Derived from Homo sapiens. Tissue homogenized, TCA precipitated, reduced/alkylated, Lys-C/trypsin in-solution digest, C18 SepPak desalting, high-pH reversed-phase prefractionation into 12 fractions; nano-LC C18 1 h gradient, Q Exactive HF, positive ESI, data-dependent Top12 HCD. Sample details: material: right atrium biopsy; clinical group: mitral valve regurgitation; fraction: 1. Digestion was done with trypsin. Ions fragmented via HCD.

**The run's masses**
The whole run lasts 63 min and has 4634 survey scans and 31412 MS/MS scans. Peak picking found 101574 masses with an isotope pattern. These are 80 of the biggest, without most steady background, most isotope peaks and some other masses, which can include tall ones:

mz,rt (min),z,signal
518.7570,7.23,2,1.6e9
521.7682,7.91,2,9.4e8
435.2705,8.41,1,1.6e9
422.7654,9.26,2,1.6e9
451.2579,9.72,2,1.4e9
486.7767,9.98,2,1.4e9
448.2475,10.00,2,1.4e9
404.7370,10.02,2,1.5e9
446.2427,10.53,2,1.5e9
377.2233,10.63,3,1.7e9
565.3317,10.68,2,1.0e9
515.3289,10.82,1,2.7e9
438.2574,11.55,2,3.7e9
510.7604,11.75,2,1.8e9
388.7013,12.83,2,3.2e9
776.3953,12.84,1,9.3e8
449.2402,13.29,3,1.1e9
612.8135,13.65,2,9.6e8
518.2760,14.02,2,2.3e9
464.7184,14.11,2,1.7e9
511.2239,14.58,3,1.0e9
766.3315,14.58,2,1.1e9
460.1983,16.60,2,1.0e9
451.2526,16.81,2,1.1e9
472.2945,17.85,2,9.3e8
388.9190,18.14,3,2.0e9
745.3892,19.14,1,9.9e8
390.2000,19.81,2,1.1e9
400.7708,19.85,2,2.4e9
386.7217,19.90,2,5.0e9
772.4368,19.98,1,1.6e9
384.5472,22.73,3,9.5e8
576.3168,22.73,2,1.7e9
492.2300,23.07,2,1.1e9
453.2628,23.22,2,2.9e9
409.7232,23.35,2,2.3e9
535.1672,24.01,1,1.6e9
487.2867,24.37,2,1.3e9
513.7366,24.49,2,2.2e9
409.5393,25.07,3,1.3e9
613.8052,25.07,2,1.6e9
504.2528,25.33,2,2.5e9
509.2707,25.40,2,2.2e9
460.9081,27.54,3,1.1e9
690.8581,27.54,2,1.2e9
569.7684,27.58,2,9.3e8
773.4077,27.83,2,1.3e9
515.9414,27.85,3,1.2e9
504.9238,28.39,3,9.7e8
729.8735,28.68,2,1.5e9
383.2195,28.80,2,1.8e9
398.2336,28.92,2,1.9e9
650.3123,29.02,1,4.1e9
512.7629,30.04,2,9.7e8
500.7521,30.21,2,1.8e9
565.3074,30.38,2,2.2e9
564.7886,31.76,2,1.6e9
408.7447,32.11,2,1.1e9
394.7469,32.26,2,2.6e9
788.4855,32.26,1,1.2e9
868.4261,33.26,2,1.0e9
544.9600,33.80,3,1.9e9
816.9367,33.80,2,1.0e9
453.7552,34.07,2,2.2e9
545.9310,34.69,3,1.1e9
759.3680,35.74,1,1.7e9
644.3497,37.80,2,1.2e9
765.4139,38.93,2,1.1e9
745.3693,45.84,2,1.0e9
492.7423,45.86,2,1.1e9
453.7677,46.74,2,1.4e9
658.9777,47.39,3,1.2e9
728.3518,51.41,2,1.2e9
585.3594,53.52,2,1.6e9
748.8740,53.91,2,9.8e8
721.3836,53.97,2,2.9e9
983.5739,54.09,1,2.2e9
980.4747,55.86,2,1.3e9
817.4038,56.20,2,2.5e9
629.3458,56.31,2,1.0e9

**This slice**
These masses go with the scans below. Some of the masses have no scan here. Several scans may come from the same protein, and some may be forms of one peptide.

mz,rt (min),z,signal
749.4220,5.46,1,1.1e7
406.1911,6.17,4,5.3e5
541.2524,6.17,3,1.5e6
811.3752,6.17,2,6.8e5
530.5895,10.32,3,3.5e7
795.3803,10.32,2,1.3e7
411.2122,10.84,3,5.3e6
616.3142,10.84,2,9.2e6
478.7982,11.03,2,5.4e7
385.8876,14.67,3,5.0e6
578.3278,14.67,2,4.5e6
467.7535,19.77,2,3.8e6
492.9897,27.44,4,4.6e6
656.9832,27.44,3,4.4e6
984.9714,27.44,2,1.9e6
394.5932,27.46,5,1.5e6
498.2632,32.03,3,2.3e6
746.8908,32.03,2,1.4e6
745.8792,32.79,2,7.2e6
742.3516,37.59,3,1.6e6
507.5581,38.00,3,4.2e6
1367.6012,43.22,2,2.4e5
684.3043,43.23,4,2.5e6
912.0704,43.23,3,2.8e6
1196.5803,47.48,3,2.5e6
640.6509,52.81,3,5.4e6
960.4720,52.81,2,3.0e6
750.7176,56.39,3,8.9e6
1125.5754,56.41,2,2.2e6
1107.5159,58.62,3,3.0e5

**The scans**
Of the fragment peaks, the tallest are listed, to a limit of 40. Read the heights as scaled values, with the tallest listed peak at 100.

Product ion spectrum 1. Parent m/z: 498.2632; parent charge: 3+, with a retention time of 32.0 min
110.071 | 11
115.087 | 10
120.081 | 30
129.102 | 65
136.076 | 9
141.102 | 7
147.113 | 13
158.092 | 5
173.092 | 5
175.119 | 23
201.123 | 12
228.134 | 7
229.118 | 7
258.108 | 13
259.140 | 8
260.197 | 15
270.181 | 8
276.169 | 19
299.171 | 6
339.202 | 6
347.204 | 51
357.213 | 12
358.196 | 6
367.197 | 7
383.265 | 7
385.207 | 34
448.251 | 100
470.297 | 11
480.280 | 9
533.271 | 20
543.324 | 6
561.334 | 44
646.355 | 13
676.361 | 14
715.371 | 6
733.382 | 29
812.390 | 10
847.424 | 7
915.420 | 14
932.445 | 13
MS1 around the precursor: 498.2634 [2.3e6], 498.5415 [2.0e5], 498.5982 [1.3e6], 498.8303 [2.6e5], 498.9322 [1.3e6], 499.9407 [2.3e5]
Explained peaks: 175.119 y1 +R, 448.251 y4 +TAT, 561.334 y5 +L, 676.361 y6 +D, 733.382 y7 +G, 367.197 y7^2, 847.424 y8 +N, 276.169 b2 +FK, 347.204 b3 +A, 533.271 b5 +AD, 646.355 b6 +L, 932.445 b9 +NGD, 158.092 y1-NH3, 543.324 y5-H2O, 715.371 y7-H2O, 259.140 b2-NH3, 915.420 b9-NH3, 173.092 internal-TA, 201.123 internal-DL-CO, 228.134 internal-LN, 229.118 internal-DL, 258.108 internal-AAD, 120.081 Imm-F
Call: FKAADLNGDLTATR [strong]

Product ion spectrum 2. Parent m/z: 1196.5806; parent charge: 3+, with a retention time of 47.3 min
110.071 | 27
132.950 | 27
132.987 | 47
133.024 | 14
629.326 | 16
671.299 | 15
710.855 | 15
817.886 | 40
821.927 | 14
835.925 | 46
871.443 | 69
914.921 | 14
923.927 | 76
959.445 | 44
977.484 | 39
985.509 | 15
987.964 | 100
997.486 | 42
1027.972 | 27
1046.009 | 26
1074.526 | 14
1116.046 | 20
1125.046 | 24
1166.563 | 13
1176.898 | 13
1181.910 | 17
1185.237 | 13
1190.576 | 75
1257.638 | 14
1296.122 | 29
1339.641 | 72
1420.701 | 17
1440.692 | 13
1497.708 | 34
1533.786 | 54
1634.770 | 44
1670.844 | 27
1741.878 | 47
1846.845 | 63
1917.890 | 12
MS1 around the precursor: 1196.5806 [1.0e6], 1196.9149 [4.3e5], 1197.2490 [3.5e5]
Explained peaks: 671.299 y5, 1339.641 y11, 1440.692 y12 +T, 1497.708 y13 +G, 1634.770 y14 +H, 817.886 y14^2, 1846.845 y16 +PD, 923.927 y16^2, 1917.890 y17 +A, 959.445 y17^2, 1027.972 y18^2 +H, 1296.122 y22^2, 997.486 b8, 1257.638 b10 +LF, 629.326 b10^2, 1420.701 b11 +Y, 710.855 b11^2, 1533.786 b12 +L, 1670.844 b13 +H, 835.925 b13^2, 1741.878 b14 +A, 871.443 b14^2, 977.484 b16^2 +PD, 1046.009 b17^2 +H, 1074.526 b18^2 +G, 1125.046 b19^2 +T, 914.921 y16-H2O^2, 1116.046 b19-H2O^2, 1190.576 prec-H2O^3, 110.071 Imm-H
Call: RLQC[Carbamidomethyl]PQVDLFYLHAPDHGTPVEETLHAC[Carbamidomethyl]QR [strong]

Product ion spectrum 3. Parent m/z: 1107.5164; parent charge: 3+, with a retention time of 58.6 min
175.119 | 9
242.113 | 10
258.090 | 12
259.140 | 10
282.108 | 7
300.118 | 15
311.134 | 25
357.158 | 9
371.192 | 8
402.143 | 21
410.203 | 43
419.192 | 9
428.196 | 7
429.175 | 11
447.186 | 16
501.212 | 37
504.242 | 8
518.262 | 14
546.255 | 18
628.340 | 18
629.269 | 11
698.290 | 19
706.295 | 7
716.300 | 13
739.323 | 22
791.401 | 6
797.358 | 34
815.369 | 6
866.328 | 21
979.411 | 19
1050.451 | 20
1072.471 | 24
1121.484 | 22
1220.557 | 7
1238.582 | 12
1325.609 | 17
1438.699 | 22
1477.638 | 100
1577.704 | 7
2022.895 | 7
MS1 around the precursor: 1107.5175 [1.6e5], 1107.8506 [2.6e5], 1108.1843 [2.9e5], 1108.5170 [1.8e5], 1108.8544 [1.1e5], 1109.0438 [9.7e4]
Explained peaks: 175.119 y1 +R, 504.242 y4 +EAE, 706.295 y6 +SD, 866.328 y7 +C[Carbamidomethyl], 979.411 y8 +L, 1050.451 y9 +A, 1121.484 y10 +A, 1220.557 y11 +V, 1477.638 y13 +PC[Carbamidomethyl], 739.323 y13^2, 2022.895 y18, 242.113 b2 +[Acetyl]-AQ, 402.143 b3 +C[Carbamidomethyl], 501.212 b4 +V, 629.269 b5 +Q, 716.300 b6 +S, 815.369 b7 +V, 1072.471 b9 +QE, 698.290 b6-H2O, 797.358 b7-H2O, 258.090 internal-PC[Carbamidomethyl], 282.108 internal-PDS-H2O, 300.118 internal-PDS, 357.158 internal-VPC[Carbamidomethyl], 371.192 internal-QEL, 428.196 internal-PC[Carbamidomethyl]VA, 447.186 internal-PDSF, 546.255 internal-PDSFV
Call: [Acetyl]-AQC[Carbamidomethyl]VQSVQELIPDSFVPC[Carbamidomethyl]VAALC[Carbamidomethyl]SDEAER [very strong]

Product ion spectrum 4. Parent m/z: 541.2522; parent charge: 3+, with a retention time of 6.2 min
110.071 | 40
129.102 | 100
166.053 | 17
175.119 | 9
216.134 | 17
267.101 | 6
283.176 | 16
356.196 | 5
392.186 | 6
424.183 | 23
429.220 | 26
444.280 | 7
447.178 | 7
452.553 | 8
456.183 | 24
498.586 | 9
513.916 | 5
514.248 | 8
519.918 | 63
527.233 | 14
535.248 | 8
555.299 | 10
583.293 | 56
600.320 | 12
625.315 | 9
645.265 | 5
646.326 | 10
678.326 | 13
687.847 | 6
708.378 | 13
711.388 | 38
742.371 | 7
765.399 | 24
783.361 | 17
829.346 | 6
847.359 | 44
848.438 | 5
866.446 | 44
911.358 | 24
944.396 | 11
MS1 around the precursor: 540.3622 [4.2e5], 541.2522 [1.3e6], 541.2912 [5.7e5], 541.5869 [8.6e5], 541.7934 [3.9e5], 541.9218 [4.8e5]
Explained peaks: 166.053 y1 +M[Oxidation], 267.101 y2 +T, 911.358 y7, 456.183 y7^2, 429.220 b4, 583.293 b6 +PG, 711.388 b7 +K, 356.196 b7^2, 678.326 b12^2, 847.359 y7-CH4SO, 424.183 y7-CH4SO^2, 447.178 y7-H2O^2, 555.299 a6, 519.918 prec-CH4SO^3, 535.248 prec-H2O^3, 283.176 internal-PGK, 645.265 internal-PM[Oxidation]RED
Call: GRNTPGKPM[Oxidation]REDTM[Oxidation] [strong]

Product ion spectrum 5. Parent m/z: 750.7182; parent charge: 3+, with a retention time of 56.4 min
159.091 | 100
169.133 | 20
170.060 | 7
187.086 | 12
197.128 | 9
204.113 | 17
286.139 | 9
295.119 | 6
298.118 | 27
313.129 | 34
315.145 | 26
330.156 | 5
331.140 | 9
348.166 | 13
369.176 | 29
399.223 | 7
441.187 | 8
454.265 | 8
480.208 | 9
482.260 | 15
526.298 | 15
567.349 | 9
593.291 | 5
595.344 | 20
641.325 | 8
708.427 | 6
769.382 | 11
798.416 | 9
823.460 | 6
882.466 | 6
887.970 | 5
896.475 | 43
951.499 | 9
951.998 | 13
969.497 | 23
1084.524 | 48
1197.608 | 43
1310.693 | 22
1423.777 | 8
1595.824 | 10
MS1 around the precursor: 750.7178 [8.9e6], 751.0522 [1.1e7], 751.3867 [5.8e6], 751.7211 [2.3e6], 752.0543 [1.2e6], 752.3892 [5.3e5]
Explained peaks: 526.298 y4, 641.325 y5 +D, 769.382 y6 +Q, 882.466 y7 +L, 969.497 y8 +S, 1084.524 y9 +D, 1197.608 y10 +I, 1310.693 y11 +L, 1423.777 y12 +L, 1595.824 y14 +GD, 798.416 y14^2, 896.475 y16^2 +PV, 331.140 b3 +GSW, 887.970 y16-NH3^2, 951.998 y17-NH3^2, 313.129 b3-H2O, 441.187 b4-H2O, 169.133 internal-PV-CO, 197.128 internal-PV, 286.139 internal-GDL, 315.145 internal-WQ, 369.176 internal-PVGD, 399.223 internal-GDLL, 482.260 internal-PVGDL, 595.344 internal-PVGDLL, 159.091 Imm-W
Call: GSWQPVGDLLIDSLQDHLEK [very strong]

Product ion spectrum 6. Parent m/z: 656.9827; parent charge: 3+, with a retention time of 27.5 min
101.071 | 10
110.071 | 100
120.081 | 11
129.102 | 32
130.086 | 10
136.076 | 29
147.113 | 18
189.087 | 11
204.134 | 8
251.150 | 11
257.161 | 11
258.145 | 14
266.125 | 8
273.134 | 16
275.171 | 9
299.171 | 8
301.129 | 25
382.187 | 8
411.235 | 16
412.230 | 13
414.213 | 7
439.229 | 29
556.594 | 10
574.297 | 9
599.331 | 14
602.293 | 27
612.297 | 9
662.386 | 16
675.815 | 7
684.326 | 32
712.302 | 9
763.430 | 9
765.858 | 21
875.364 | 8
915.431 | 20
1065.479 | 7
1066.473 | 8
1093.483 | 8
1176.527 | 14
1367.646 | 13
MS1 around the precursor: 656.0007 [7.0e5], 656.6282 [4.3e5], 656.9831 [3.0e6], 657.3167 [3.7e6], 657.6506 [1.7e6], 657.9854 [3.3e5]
Explained peaks: 147.113 y1 +K, 275.171 y2 +Q, 412.230 y3 +H, 1367.646 y11, 684.326 y11^2, 765.858 y12^2 +Y, 556.594 y13^3 +H, 189.087 b2 +TS, 439.229 b4 +LH, 602.293 b5 +Y, 1176.527 b10, 129.102 y1-H2O, 130.086 y1-NH3, 257.161 y2-H2O, 258.145 y2-NH3, 675.815 y11-NH3^2, 411.235 a4, 574.297 a5, 251.150 internal-LH, 266.125 internal-HQ, 273.134 internal-HY-CO, 301.129 internal-HY, 382.187 internal-HPF, 414.213 internal-LHY, 712.302 internal-PESFNH, 101.071 Imm-Q, 110.071 Imm-H, 120.081 Imm-F, 136.076 Imm-Y
Call: TSLHYPESFNHPFHQK [very strong]

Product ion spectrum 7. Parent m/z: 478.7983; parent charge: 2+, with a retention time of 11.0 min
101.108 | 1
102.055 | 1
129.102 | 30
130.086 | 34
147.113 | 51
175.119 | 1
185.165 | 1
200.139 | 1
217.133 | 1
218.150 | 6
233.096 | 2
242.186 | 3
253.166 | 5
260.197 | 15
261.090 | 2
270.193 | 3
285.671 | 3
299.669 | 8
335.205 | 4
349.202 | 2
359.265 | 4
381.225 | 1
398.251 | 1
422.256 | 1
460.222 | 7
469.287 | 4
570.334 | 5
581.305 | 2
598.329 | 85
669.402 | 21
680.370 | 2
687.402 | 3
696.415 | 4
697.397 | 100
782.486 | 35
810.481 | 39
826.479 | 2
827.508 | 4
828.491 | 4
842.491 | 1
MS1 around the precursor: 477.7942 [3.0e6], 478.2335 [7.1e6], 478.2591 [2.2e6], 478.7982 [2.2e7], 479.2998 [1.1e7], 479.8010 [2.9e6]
Explained peaks: 147.113 y1 +K, 260.197 y2 +I, 359.265 y3 +V, 687.402 y6 +QAE, 422.256 y7^2 +R, 270.193 b2 +LR, 398.251 b3 +Q, 469.287 b4 +A, 598.329 b5 +E, 299.669 b5^2, 697.397 b6 +V, 349.202 b6^2, 810.481 b7 +I, 129.102 y1-H2O, 130.086 y1-NH3, 242.186 y2-H2O, 826.479 y7-NH3, 253.166 b2-NH3, 381.225 b3-NH3, 581.305 b5-NH3, 680.370 b6-NH3, 570.334 a5, 669.402 a6, 782.486 a7, 101.108 Imm-K, 102.055 Imm-E
Call: LRQAEVIK [strong]

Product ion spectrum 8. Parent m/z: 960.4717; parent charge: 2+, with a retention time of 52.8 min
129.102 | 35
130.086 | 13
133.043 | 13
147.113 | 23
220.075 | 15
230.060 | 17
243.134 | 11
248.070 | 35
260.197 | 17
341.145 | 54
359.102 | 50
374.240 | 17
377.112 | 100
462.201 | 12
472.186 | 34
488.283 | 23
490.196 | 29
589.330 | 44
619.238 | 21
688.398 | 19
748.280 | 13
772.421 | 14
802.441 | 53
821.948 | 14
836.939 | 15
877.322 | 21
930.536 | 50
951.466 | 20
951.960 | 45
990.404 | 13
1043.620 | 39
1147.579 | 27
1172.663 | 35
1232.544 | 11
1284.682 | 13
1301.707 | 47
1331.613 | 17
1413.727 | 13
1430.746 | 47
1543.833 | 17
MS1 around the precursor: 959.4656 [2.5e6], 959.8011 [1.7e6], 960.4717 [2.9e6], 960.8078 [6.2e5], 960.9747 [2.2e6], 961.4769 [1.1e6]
Explained peaks: 147.113 y1 +K, 260.197 y2 +L, 374.240 y3 +N, 488.283 y4 +N, 589.330 y5 +T, 688.398 y6 +V, 802.441 y7 +N, 930.536 y8 +K, 1043.620 y9 +L, 1172.663 y10 +E, 1301.707 y11 +E, 1430.746 y12 +E, 1543.833 y13 +L, 772.421 y13^2, 836.939 y14^2 +E, 248.070 b2 +C[Carbamidomethyl]S, 377.112 b3 +E, 490.196 b4 +L, 619.238 b5 +E, 748.280 b6 +E, 877.322 b7 +E, 990.404 b8 +L, 1232.544 b10 +KN, 1331.613 b11 +V, 129.102 y1-H2O, 130.086 y1-NH3, 1284.682 y11-NH3, 1413.727 y12-NH3, 230.060 b2-H2O, 359.102 b3-H2O, 472.186 b4-H2O, 133.043 a1, 220.075 a2, 462.201 a4, 951.466 prec-H2O^2, 951.960 prec-NH3^2, 243.134 internal-EL
Call: C[Carbamidomethyl]SELEEELKNVTNNLK [very strong]

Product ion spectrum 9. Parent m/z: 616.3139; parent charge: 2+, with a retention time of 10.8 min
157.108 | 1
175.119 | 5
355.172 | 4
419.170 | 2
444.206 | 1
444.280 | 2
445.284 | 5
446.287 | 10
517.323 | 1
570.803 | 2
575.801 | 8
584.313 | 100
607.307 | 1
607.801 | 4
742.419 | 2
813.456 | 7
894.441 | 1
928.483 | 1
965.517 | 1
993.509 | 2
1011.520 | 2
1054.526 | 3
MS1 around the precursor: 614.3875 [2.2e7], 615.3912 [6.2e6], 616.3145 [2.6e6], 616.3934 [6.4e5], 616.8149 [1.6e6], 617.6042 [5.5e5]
Explained peaks: 175.119 y1 +R, 742.419 y8, 813.456 y9 +A, 928.483 y10 +D, 419.170 b3 +RM[Oxidation]D, 444.206 b9^2, 157.108 y1-H2O, 1011.520 y11-CH4SO, 355.172 b3-CH4SO, 894.441 b10-CH4SO, 993.509 b11-CH4SO, 584.313 prec-CH4SO^2, 607.307 prec-H2O^2, 607.801 prec-NH3^2
Call: RM[Oxidation]DAPASAAAVR [strong]

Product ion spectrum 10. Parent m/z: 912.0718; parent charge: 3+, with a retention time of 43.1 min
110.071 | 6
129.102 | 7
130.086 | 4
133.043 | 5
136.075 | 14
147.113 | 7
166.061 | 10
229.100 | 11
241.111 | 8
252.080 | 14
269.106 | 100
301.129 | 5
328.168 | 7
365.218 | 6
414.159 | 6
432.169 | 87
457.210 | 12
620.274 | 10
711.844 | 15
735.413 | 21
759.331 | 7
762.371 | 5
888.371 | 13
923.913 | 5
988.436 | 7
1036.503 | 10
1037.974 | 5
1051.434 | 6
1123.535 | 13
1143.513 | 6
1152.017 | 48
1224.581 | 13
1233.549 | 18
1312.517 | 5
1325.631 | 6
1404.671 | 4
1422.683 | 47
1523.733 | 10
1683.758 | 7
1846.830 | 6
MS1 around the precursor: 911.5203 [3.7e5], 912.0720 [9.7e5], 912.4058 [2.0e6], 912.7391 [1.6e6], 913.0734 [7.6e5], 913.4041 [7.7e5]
Explained peaks: 147.113 y1 +K, 365.218 y3 +FA, 735.413 y6 +VRD, 1036.503 y9 +GED, 1123.535 y10 +S, 1224.581 y11 +T, 1325.631 y12 +T, 1422.683 y13 +P, 711.844 y13^2, 1523.733 y14 +T, 762.371 y14^2, 1683.758 y15 +C[Carbamidomethyl], 1846.830 y16 +Y, 923.913 y16^2, 988.436 y17^2 +E, 1037.974 y18^2 +V, 1152.017 y20^2 +PM, 1233.549 y21^2 +Y, 269.106 b2 +MH, 432.169 b3 +Y, 759.331 b6 +PMV, 888.371 b7 +E, 1051.434 b8 +Y, 1312.517 b10 +C[Carbamidomethyl]T, 129.102 y1-H2O, 130.086 y1-NH3, 1404.671 y13-H2O, 1143.513 y20-NH3^2, 414.159 b3-H2O, 241.111 a2, 229.100 internal-PM, 301.129 internal-HY, 328.168 internal-PMV, 457.210 internal-PMVE, 620.274 internal-PMVEY, 110.071 Imm-H, 133.043 Imm-C(cam), 136.075 Imm-Y
Call: MHYPMVEYC[Carbamidomethyl]TPTTSGEDVRDFAK [very strong]

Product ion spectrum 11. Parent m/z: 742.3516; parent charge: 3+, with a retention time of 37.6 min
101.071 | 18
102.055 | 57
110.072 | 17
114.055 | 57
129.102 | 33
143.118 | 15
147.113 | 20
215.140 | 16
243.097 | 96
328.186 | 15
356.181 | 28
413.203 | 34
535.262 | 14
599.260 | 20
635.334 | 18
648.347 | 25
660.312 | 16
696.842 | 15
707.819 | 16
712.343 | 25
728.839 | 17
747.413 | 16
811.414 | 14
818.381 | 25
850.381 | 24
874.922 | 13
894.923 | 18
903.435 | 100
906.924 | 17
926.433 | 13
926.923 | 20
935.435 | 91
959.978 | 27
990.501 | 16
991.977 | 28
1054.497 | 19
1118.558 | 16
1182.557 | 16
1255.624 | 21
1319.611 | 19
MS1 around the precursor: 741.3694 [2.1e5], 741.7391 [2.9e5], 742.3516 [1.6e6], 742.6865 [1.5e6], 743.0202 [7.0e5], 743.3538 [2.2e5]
Explained peaks: 599.260 y4, 712.343 y5 +I, 811.414 y6 +V, 1054.497 y8 +NE, 1182.557 y9 +Q, 1319.611 y10 +H, 660.312 y10^2, 728.839 y11^2 +H, 850.381 y13^2 +NE, 906.924 y14^2 +L, 935.435 y15^2 +G, 991.977 y16^2 +L, 114.055 b1 +[Acetyl]-A, 243.097 b2 +E, 356.181 b3 +L, 413.203 b4 +G, 707.819 b12^2, 535.262 y4-CH4SO, 648.347 y5-CH4SO, 747.413 y6-CH4SO, 990.501 y8-CH4SO, 1118.558 y9-CH4SO, 1255.624 y10-CH4SO, 696.842 y11-CH4SO^2, 818.381 y13-CH4SO^2, 874.922 y14-CH4SO^2, 903.435 y15-CH4SO^2, 926.433 y15-H2O^2, 926.923 y15-NH3^2, 959.978 y16-CH4SO^2, 328.186 a3, 101.071 Imm-Q, 102.055 Imm-E, 110.072 Imm-H
Call: [Acetyl]-AELGLNEHHQNEVINYM[Oxidation]R [very strong]

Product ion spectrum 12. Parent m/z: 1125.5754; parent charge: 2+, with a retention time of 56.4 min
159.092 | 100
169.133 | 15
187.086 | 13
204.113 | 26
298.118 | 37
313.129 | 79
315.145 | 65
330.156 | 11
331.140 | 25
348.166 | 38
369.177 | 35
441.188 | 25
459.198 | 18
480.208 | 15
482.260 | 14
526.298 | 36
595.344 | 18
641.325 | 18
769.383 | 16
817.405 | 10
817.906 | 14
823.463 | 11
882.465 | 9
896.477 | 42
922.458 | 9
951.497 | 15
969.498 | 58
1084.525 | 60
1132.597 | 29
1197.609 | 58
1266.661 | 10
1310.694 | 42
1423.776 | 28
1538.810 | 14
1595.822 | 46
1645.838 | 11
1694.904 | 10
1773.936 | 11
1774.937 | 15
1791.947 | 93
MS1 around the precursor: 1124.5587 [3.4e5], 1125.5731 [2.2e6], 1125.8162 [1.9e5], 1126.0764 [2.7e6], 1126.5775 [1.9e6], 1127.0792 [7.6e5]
Same neutral mass as scan 5, in a different charge state and at about the same time. The peaks in common include that scan's y7, y8, y9, y10, y11, y12, y14 and y16^2.
Explained peaks: 526.298 y4, 641.325 y5 +D, 769.383 y6 +Q, 882.465 y7 +L, 969.498 y8 +S, 1084.525 y9 +D, 1197.609 y10 +I, 1310.694 y11 +L, 1423.776 y12 +L, 1538.810 y13 +D, 1595.822 y14 +G, 1694.904 y15 +V, 1791.947 y16 +P, 896.477 y16^2, 331.140 b3 +GSW, 459.198 b4 +Q, 951.497 y8-H2O, 1773.936 y16-H2O, 313.129 b3-H2O, 441.188 b4-H2O, 315.145 internal-WQ, 369.177 internal-PVGD, 482.260 internal-PVGDL, 595.344 internal-PVGDLL, 159.092 Imm-W, 1774.937 y16-H2O M+1
Call: GSWQPVGDLLIDSLQDHLEK [very strong]

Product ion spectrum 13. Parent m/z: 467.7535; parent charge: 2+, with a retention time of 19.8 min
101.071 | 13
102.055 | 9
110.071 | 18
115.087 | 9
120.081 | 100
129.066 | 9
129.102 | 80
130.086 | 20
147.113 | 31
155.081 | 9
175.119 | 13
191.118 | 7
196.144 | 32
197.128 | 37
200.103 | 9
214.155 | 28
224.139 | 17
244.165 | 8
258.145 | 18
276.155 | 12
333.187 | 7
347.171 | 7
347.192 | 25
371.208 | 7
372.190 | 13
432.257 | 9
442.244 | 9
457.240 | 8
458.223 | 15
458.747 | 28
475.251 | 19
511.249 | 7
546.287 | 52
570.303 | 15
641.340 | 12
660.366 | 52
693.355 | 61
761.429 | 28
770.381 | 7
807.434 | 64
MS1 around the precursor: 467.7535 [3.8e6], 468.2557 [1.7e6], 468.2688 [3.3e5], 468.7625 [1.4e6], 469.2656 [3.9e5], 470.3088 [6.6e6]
Explained peaks: 147.113 y1 +K, 276.155 y2 +E, 347.192 y3 +A, 475.251 y4 +Q, 546.287 y5 +A, 693.355 y6 +F, 129.102 y1-H2O, 130.086 y1-NH3, 258.145 y2-H2O, 457.240 y4-H2O, 458.223 y4-NH3, 224.139 b2-H2O, 371.208 b3-H2O, 372.190 b3-NH3, 442.244 b4-H2O, 570.303 b5-H2O, 641.340 b6-H2O, 770.381 b7-H2O, 101.071 a1, 214.155 a2, 458.747 prec-H2O^2, 200.103 internal-AQ, 347.171 internal-FAQ, 102.055 Imm-E, 120.081 Imm-F
Call: QLFAQAEK [very strong]

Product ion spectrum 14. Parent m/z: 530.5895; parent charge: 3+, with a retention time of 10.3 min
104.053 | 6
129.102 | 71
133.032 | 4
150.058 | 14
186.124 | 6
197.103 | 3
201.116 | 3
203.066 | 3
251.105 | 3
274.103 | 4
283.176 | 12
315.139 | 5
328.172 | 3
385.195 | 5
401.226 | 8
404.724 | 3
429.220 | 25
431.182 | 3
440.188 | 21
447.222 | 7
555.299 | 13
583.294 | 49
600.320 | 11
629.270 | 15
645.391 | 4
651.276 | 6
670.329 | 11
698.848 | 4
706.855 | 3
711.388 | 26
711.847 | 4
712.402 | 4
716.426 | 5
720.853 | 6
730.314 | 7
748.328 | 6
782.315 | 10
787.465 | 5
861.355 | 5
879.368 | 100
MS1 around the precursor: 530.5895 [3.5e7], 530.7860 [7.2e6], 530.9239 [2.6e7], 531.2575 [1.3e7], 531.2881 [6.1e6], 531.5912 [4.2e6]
Relative to scan 4, the neutral mass is about 31.99 Da lighter. Recurring here: scan 4's b4, b6 and b7. Shifted by that mass, divided by the ion's charge: that scan's y7 to 879.368, y7^2 to 440.188.
Explained peaks: 150.058 y1 +M, 251.105 y2 +T, 651.276 y5 +RED, 782.315 y6 +M, 879.368 y7 +P, 440.188 y7^2, 328.172 b3 +GRN, 429.220 b4 +T, 583.294 b6 +PG, 711.388 b7 +K, 404.724 b8^2 +P, 670.329 b12^2, 720.853 b13^2 +T, 861.355 y7-H2O, 431.182 y7-H2O^2, 197.103 b2-NH3, 711.847 b13-H2O^2, 401.226 a4, 555.299 a6, 186.124 internal-GK, 283.176 internal-PGK, 629.270 internal-PMRED, 730.314 internal-PMREDT, 104.053 Imm-M
Call: GRNTPGKPMREDTM [very strong]

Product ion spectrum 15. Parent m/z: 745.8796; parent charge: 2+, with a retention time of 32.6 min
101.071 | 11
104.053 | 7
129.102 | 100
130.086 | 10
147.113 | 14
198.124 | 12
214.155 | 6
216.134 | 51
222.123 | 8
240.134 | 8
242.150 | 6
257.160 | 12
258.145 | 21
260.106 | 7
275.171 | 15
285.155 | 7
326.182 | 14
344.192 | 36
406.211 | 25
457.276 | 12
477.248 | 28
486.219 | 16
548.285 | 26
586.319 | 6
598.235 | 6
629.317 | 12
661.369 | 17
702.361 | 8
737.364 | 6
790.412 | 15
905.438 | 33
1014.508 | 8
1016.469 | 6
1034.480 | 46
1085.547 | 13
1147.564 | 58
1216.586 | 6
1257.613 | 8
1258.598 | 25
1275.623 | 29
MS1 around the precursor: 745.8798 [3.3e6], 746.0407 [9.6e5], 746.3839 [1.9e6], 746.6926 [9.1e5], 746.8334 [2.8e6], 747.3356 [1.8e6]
Explained peaks: 147.113 y1 +K, 275.171 y2 +Q, 406.211 y3 +M, 477.248 y4 +A, 548.285 y5 +A, 661.369 y6 +L, 790.412 y7 +E, 905.438 y8 +D, 1034.480 y9 +E, 1147.564 y10 +L, 1275.623 y11 +Q, 702.361 y12^2 +K, 216.134 b2 +SK, 344.192 b3 +Q, 457.276 b4 +L, 586.319 b5 +E, 1014.508 b9, 1085.547 b10 +A, 1216.586 b11 +M, 129.102 y1-H2O, 130.086 y1-NH3, 257.160 y2-H2O, 258.145 y2-NH3, 1016.469 y9-H2O, 1257.613 y11-H2O, 1258.598 y11-NH3, 198.124 b2-H2O, 326.182 b3-H2O, 737.364 prec-NH3^2, 214.155 internal-QL-CO, 242.150 internal-QL, 260.106 internal-MQ, 486.219 internal-QLED, 101.071 Imm-Q, 104.053 Imm-M
Call: SKQLEDELAAMQK [very strong]

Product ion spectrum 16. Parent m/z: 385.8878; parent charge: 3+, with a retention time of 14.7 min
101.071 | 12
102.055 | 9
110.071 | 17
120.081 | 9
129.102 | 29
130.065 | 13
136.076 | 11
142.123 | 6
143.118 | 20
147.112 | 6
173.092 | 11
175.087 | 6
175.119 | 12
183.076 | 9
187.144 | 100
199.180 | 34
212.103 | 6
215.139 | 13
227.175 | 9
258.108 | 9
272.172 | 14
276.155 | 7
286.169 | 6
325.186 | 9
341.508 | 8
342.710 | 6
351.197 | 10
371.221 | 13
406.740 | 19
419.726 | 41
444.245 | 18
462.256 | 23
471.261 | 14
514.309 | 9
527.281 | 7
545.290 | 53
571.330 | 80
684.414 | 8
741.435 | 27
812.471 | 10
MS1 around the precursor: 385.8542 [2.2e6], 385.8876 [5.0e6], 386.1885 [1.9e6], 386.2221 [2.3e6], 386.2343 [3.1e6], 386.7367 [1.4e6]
Explained peaks: 175.119 y1 +R, 272.172 y2 +P, 514.309 y4 +KN, 571.330 y5 +G, 286.169 y5^2, 684.414 y6 +I, 342.710 y6^2, 741.435 y7 +G, 371.221 y7^2, 812.471 y8 +A, 406.740 y8^2, 471.261 y9^2 +E, 215.139 b2 +TI, 462.256 y9-H2O^2, 187.144 a2, 212.103 internal-NP, 258.108 internal-EAG, 102.055 Imm-E
Call: TIEAGIGKNPR [very strong]

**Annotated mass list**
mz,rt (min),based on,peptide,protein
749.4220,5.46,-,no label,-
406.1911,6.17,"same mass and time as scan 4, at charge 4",GRNTPGKPM[Oxidation]REDTM[Oxidation],DMD
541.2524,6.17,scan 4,GRNTPGKPM[Oxidation]REDTM[Oxidation],DMD
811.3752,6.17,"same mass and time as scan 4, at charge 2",GRNTPGKPM[Oxidation]REDTM[Oxidation],DMD
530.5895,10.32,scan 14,GRNTPGKPMREDTM,DMD
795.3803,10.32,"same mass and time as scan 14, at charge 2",GRNTPGKPMREDTM,DMD
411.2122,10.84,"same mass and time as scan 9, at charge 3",RM[Oxidation]DAPASAAAVR,AKR7A2
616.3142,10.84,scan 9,RM[Oxidation]DAPASAAAVR,AKR7A2
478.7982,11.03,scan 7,LRQAEVIK,DMD (or a close relative)
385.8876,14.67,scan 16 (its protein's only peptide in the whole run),TIEAGIGKNPR,ARHGAP5 (rests on one peptide)
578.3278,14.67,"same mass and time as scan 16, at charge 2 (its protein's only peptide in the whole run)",TIEAGIGKNPR,ARHGAP5 (rests on one peptide)
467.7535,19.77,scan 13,QLFAQAEK,LZTFL1
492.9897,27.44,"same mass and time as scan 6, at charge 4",TSLHYPESFNHPFHQK,TRAPPC8
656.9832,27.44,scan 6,TSLHYPESFNHPFHQK,TRAPPC8
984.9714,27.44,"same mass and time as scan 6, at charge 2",TSLHYPESFNHPFHQK,TRAPPC8
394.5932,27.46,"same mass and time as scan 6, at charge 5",TSLHYPESFNHPFHQK,TRAPPC8
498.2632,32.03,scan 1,FKAADLNGDLTATR,RCN1
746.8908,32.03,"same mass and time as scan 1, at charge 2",FKAADLNGDLTATR,RCN1
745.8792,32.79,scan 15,SKQLEDELAAMQK,TPM3
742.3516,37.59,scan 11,[Acetyl]-AELGLNEHHQNEVINYM[Oxidation]R,LZTFL1
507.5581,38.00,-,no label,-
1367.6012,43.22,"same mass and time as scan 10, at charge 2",MHYPMVEYC[Carbamidomethyl]TPTTSGEDVRDFAK,DMD
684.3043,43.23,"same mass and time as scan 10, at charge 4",MHYPMVEYC[Carbamidomethyl]TPTTSGEDVRDFAK,DMD
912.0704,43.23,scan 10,MHYPMVEYC[Carbamidomethyl]TPTTSGEDVRDFAK,DMD
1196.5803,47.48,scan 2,RLQC[Carbamidomethyl]PQVDLFYLHAPDHGTPVEETLHAC[Carbamidomethyl]QR,AKR7A2
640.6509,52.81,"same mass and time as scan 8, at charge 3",C[Carbamidomethyl]SELEEELKNVTNNLK,TPM3
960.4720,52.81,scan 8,C[Carbamidomethyl]SELEEELKNVTNNLK,TPM3
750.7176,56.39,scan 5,GSWQPVGDLLIDSLQDHLEK,DMD
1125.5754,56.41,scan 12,GSWQPVGDLLIDSLQDHLEK,DMD
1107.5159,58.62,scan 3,[Acetyl]-AQC[Carbamidomethyl]VQSVQELIPDSFVPC[Carbamidomethyl]VAALC[Carbamidomethyl]SDEAER,TRAPPC8

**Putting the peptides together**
- Scans 2 and 9: 2 peptides of Aflatoxin B1 aldehyde reductase member 2 (AKR7A2, O43488). These scans cover residues 50-61 and 129-158 of its 359 residues.
- Scans 3 and 6: 2 peptides of Trafficking protein particle complex subunit 8 (TRAPPC8, Q9Y2L5). These scans cover residues 2-30 and 1312-1327 of its 1435 residues.
- Scans 4, 5, 7, 10, 12 and 14: 4 peptides of Dystrophin (DMD, P11532). These scans cover residues 2950-2977, 3352-3374 and 3672-3685 of its 3685 residues. 1 of the peptides could also come from a close relative.
- Scans 8 and 15: 2 peptides of Tropomyosin alpha-3 chain (TPM3, P06753). These scans cover residues 37-49 and 191-206 of its 285 residues.
- Scans 11 and 13: 2 peptides of Leucine zipper transcription factor-like protein 1 (LZTFL1, Q9NQ48). These scans cover residues 2-19 and 86-93 of its 299 residues.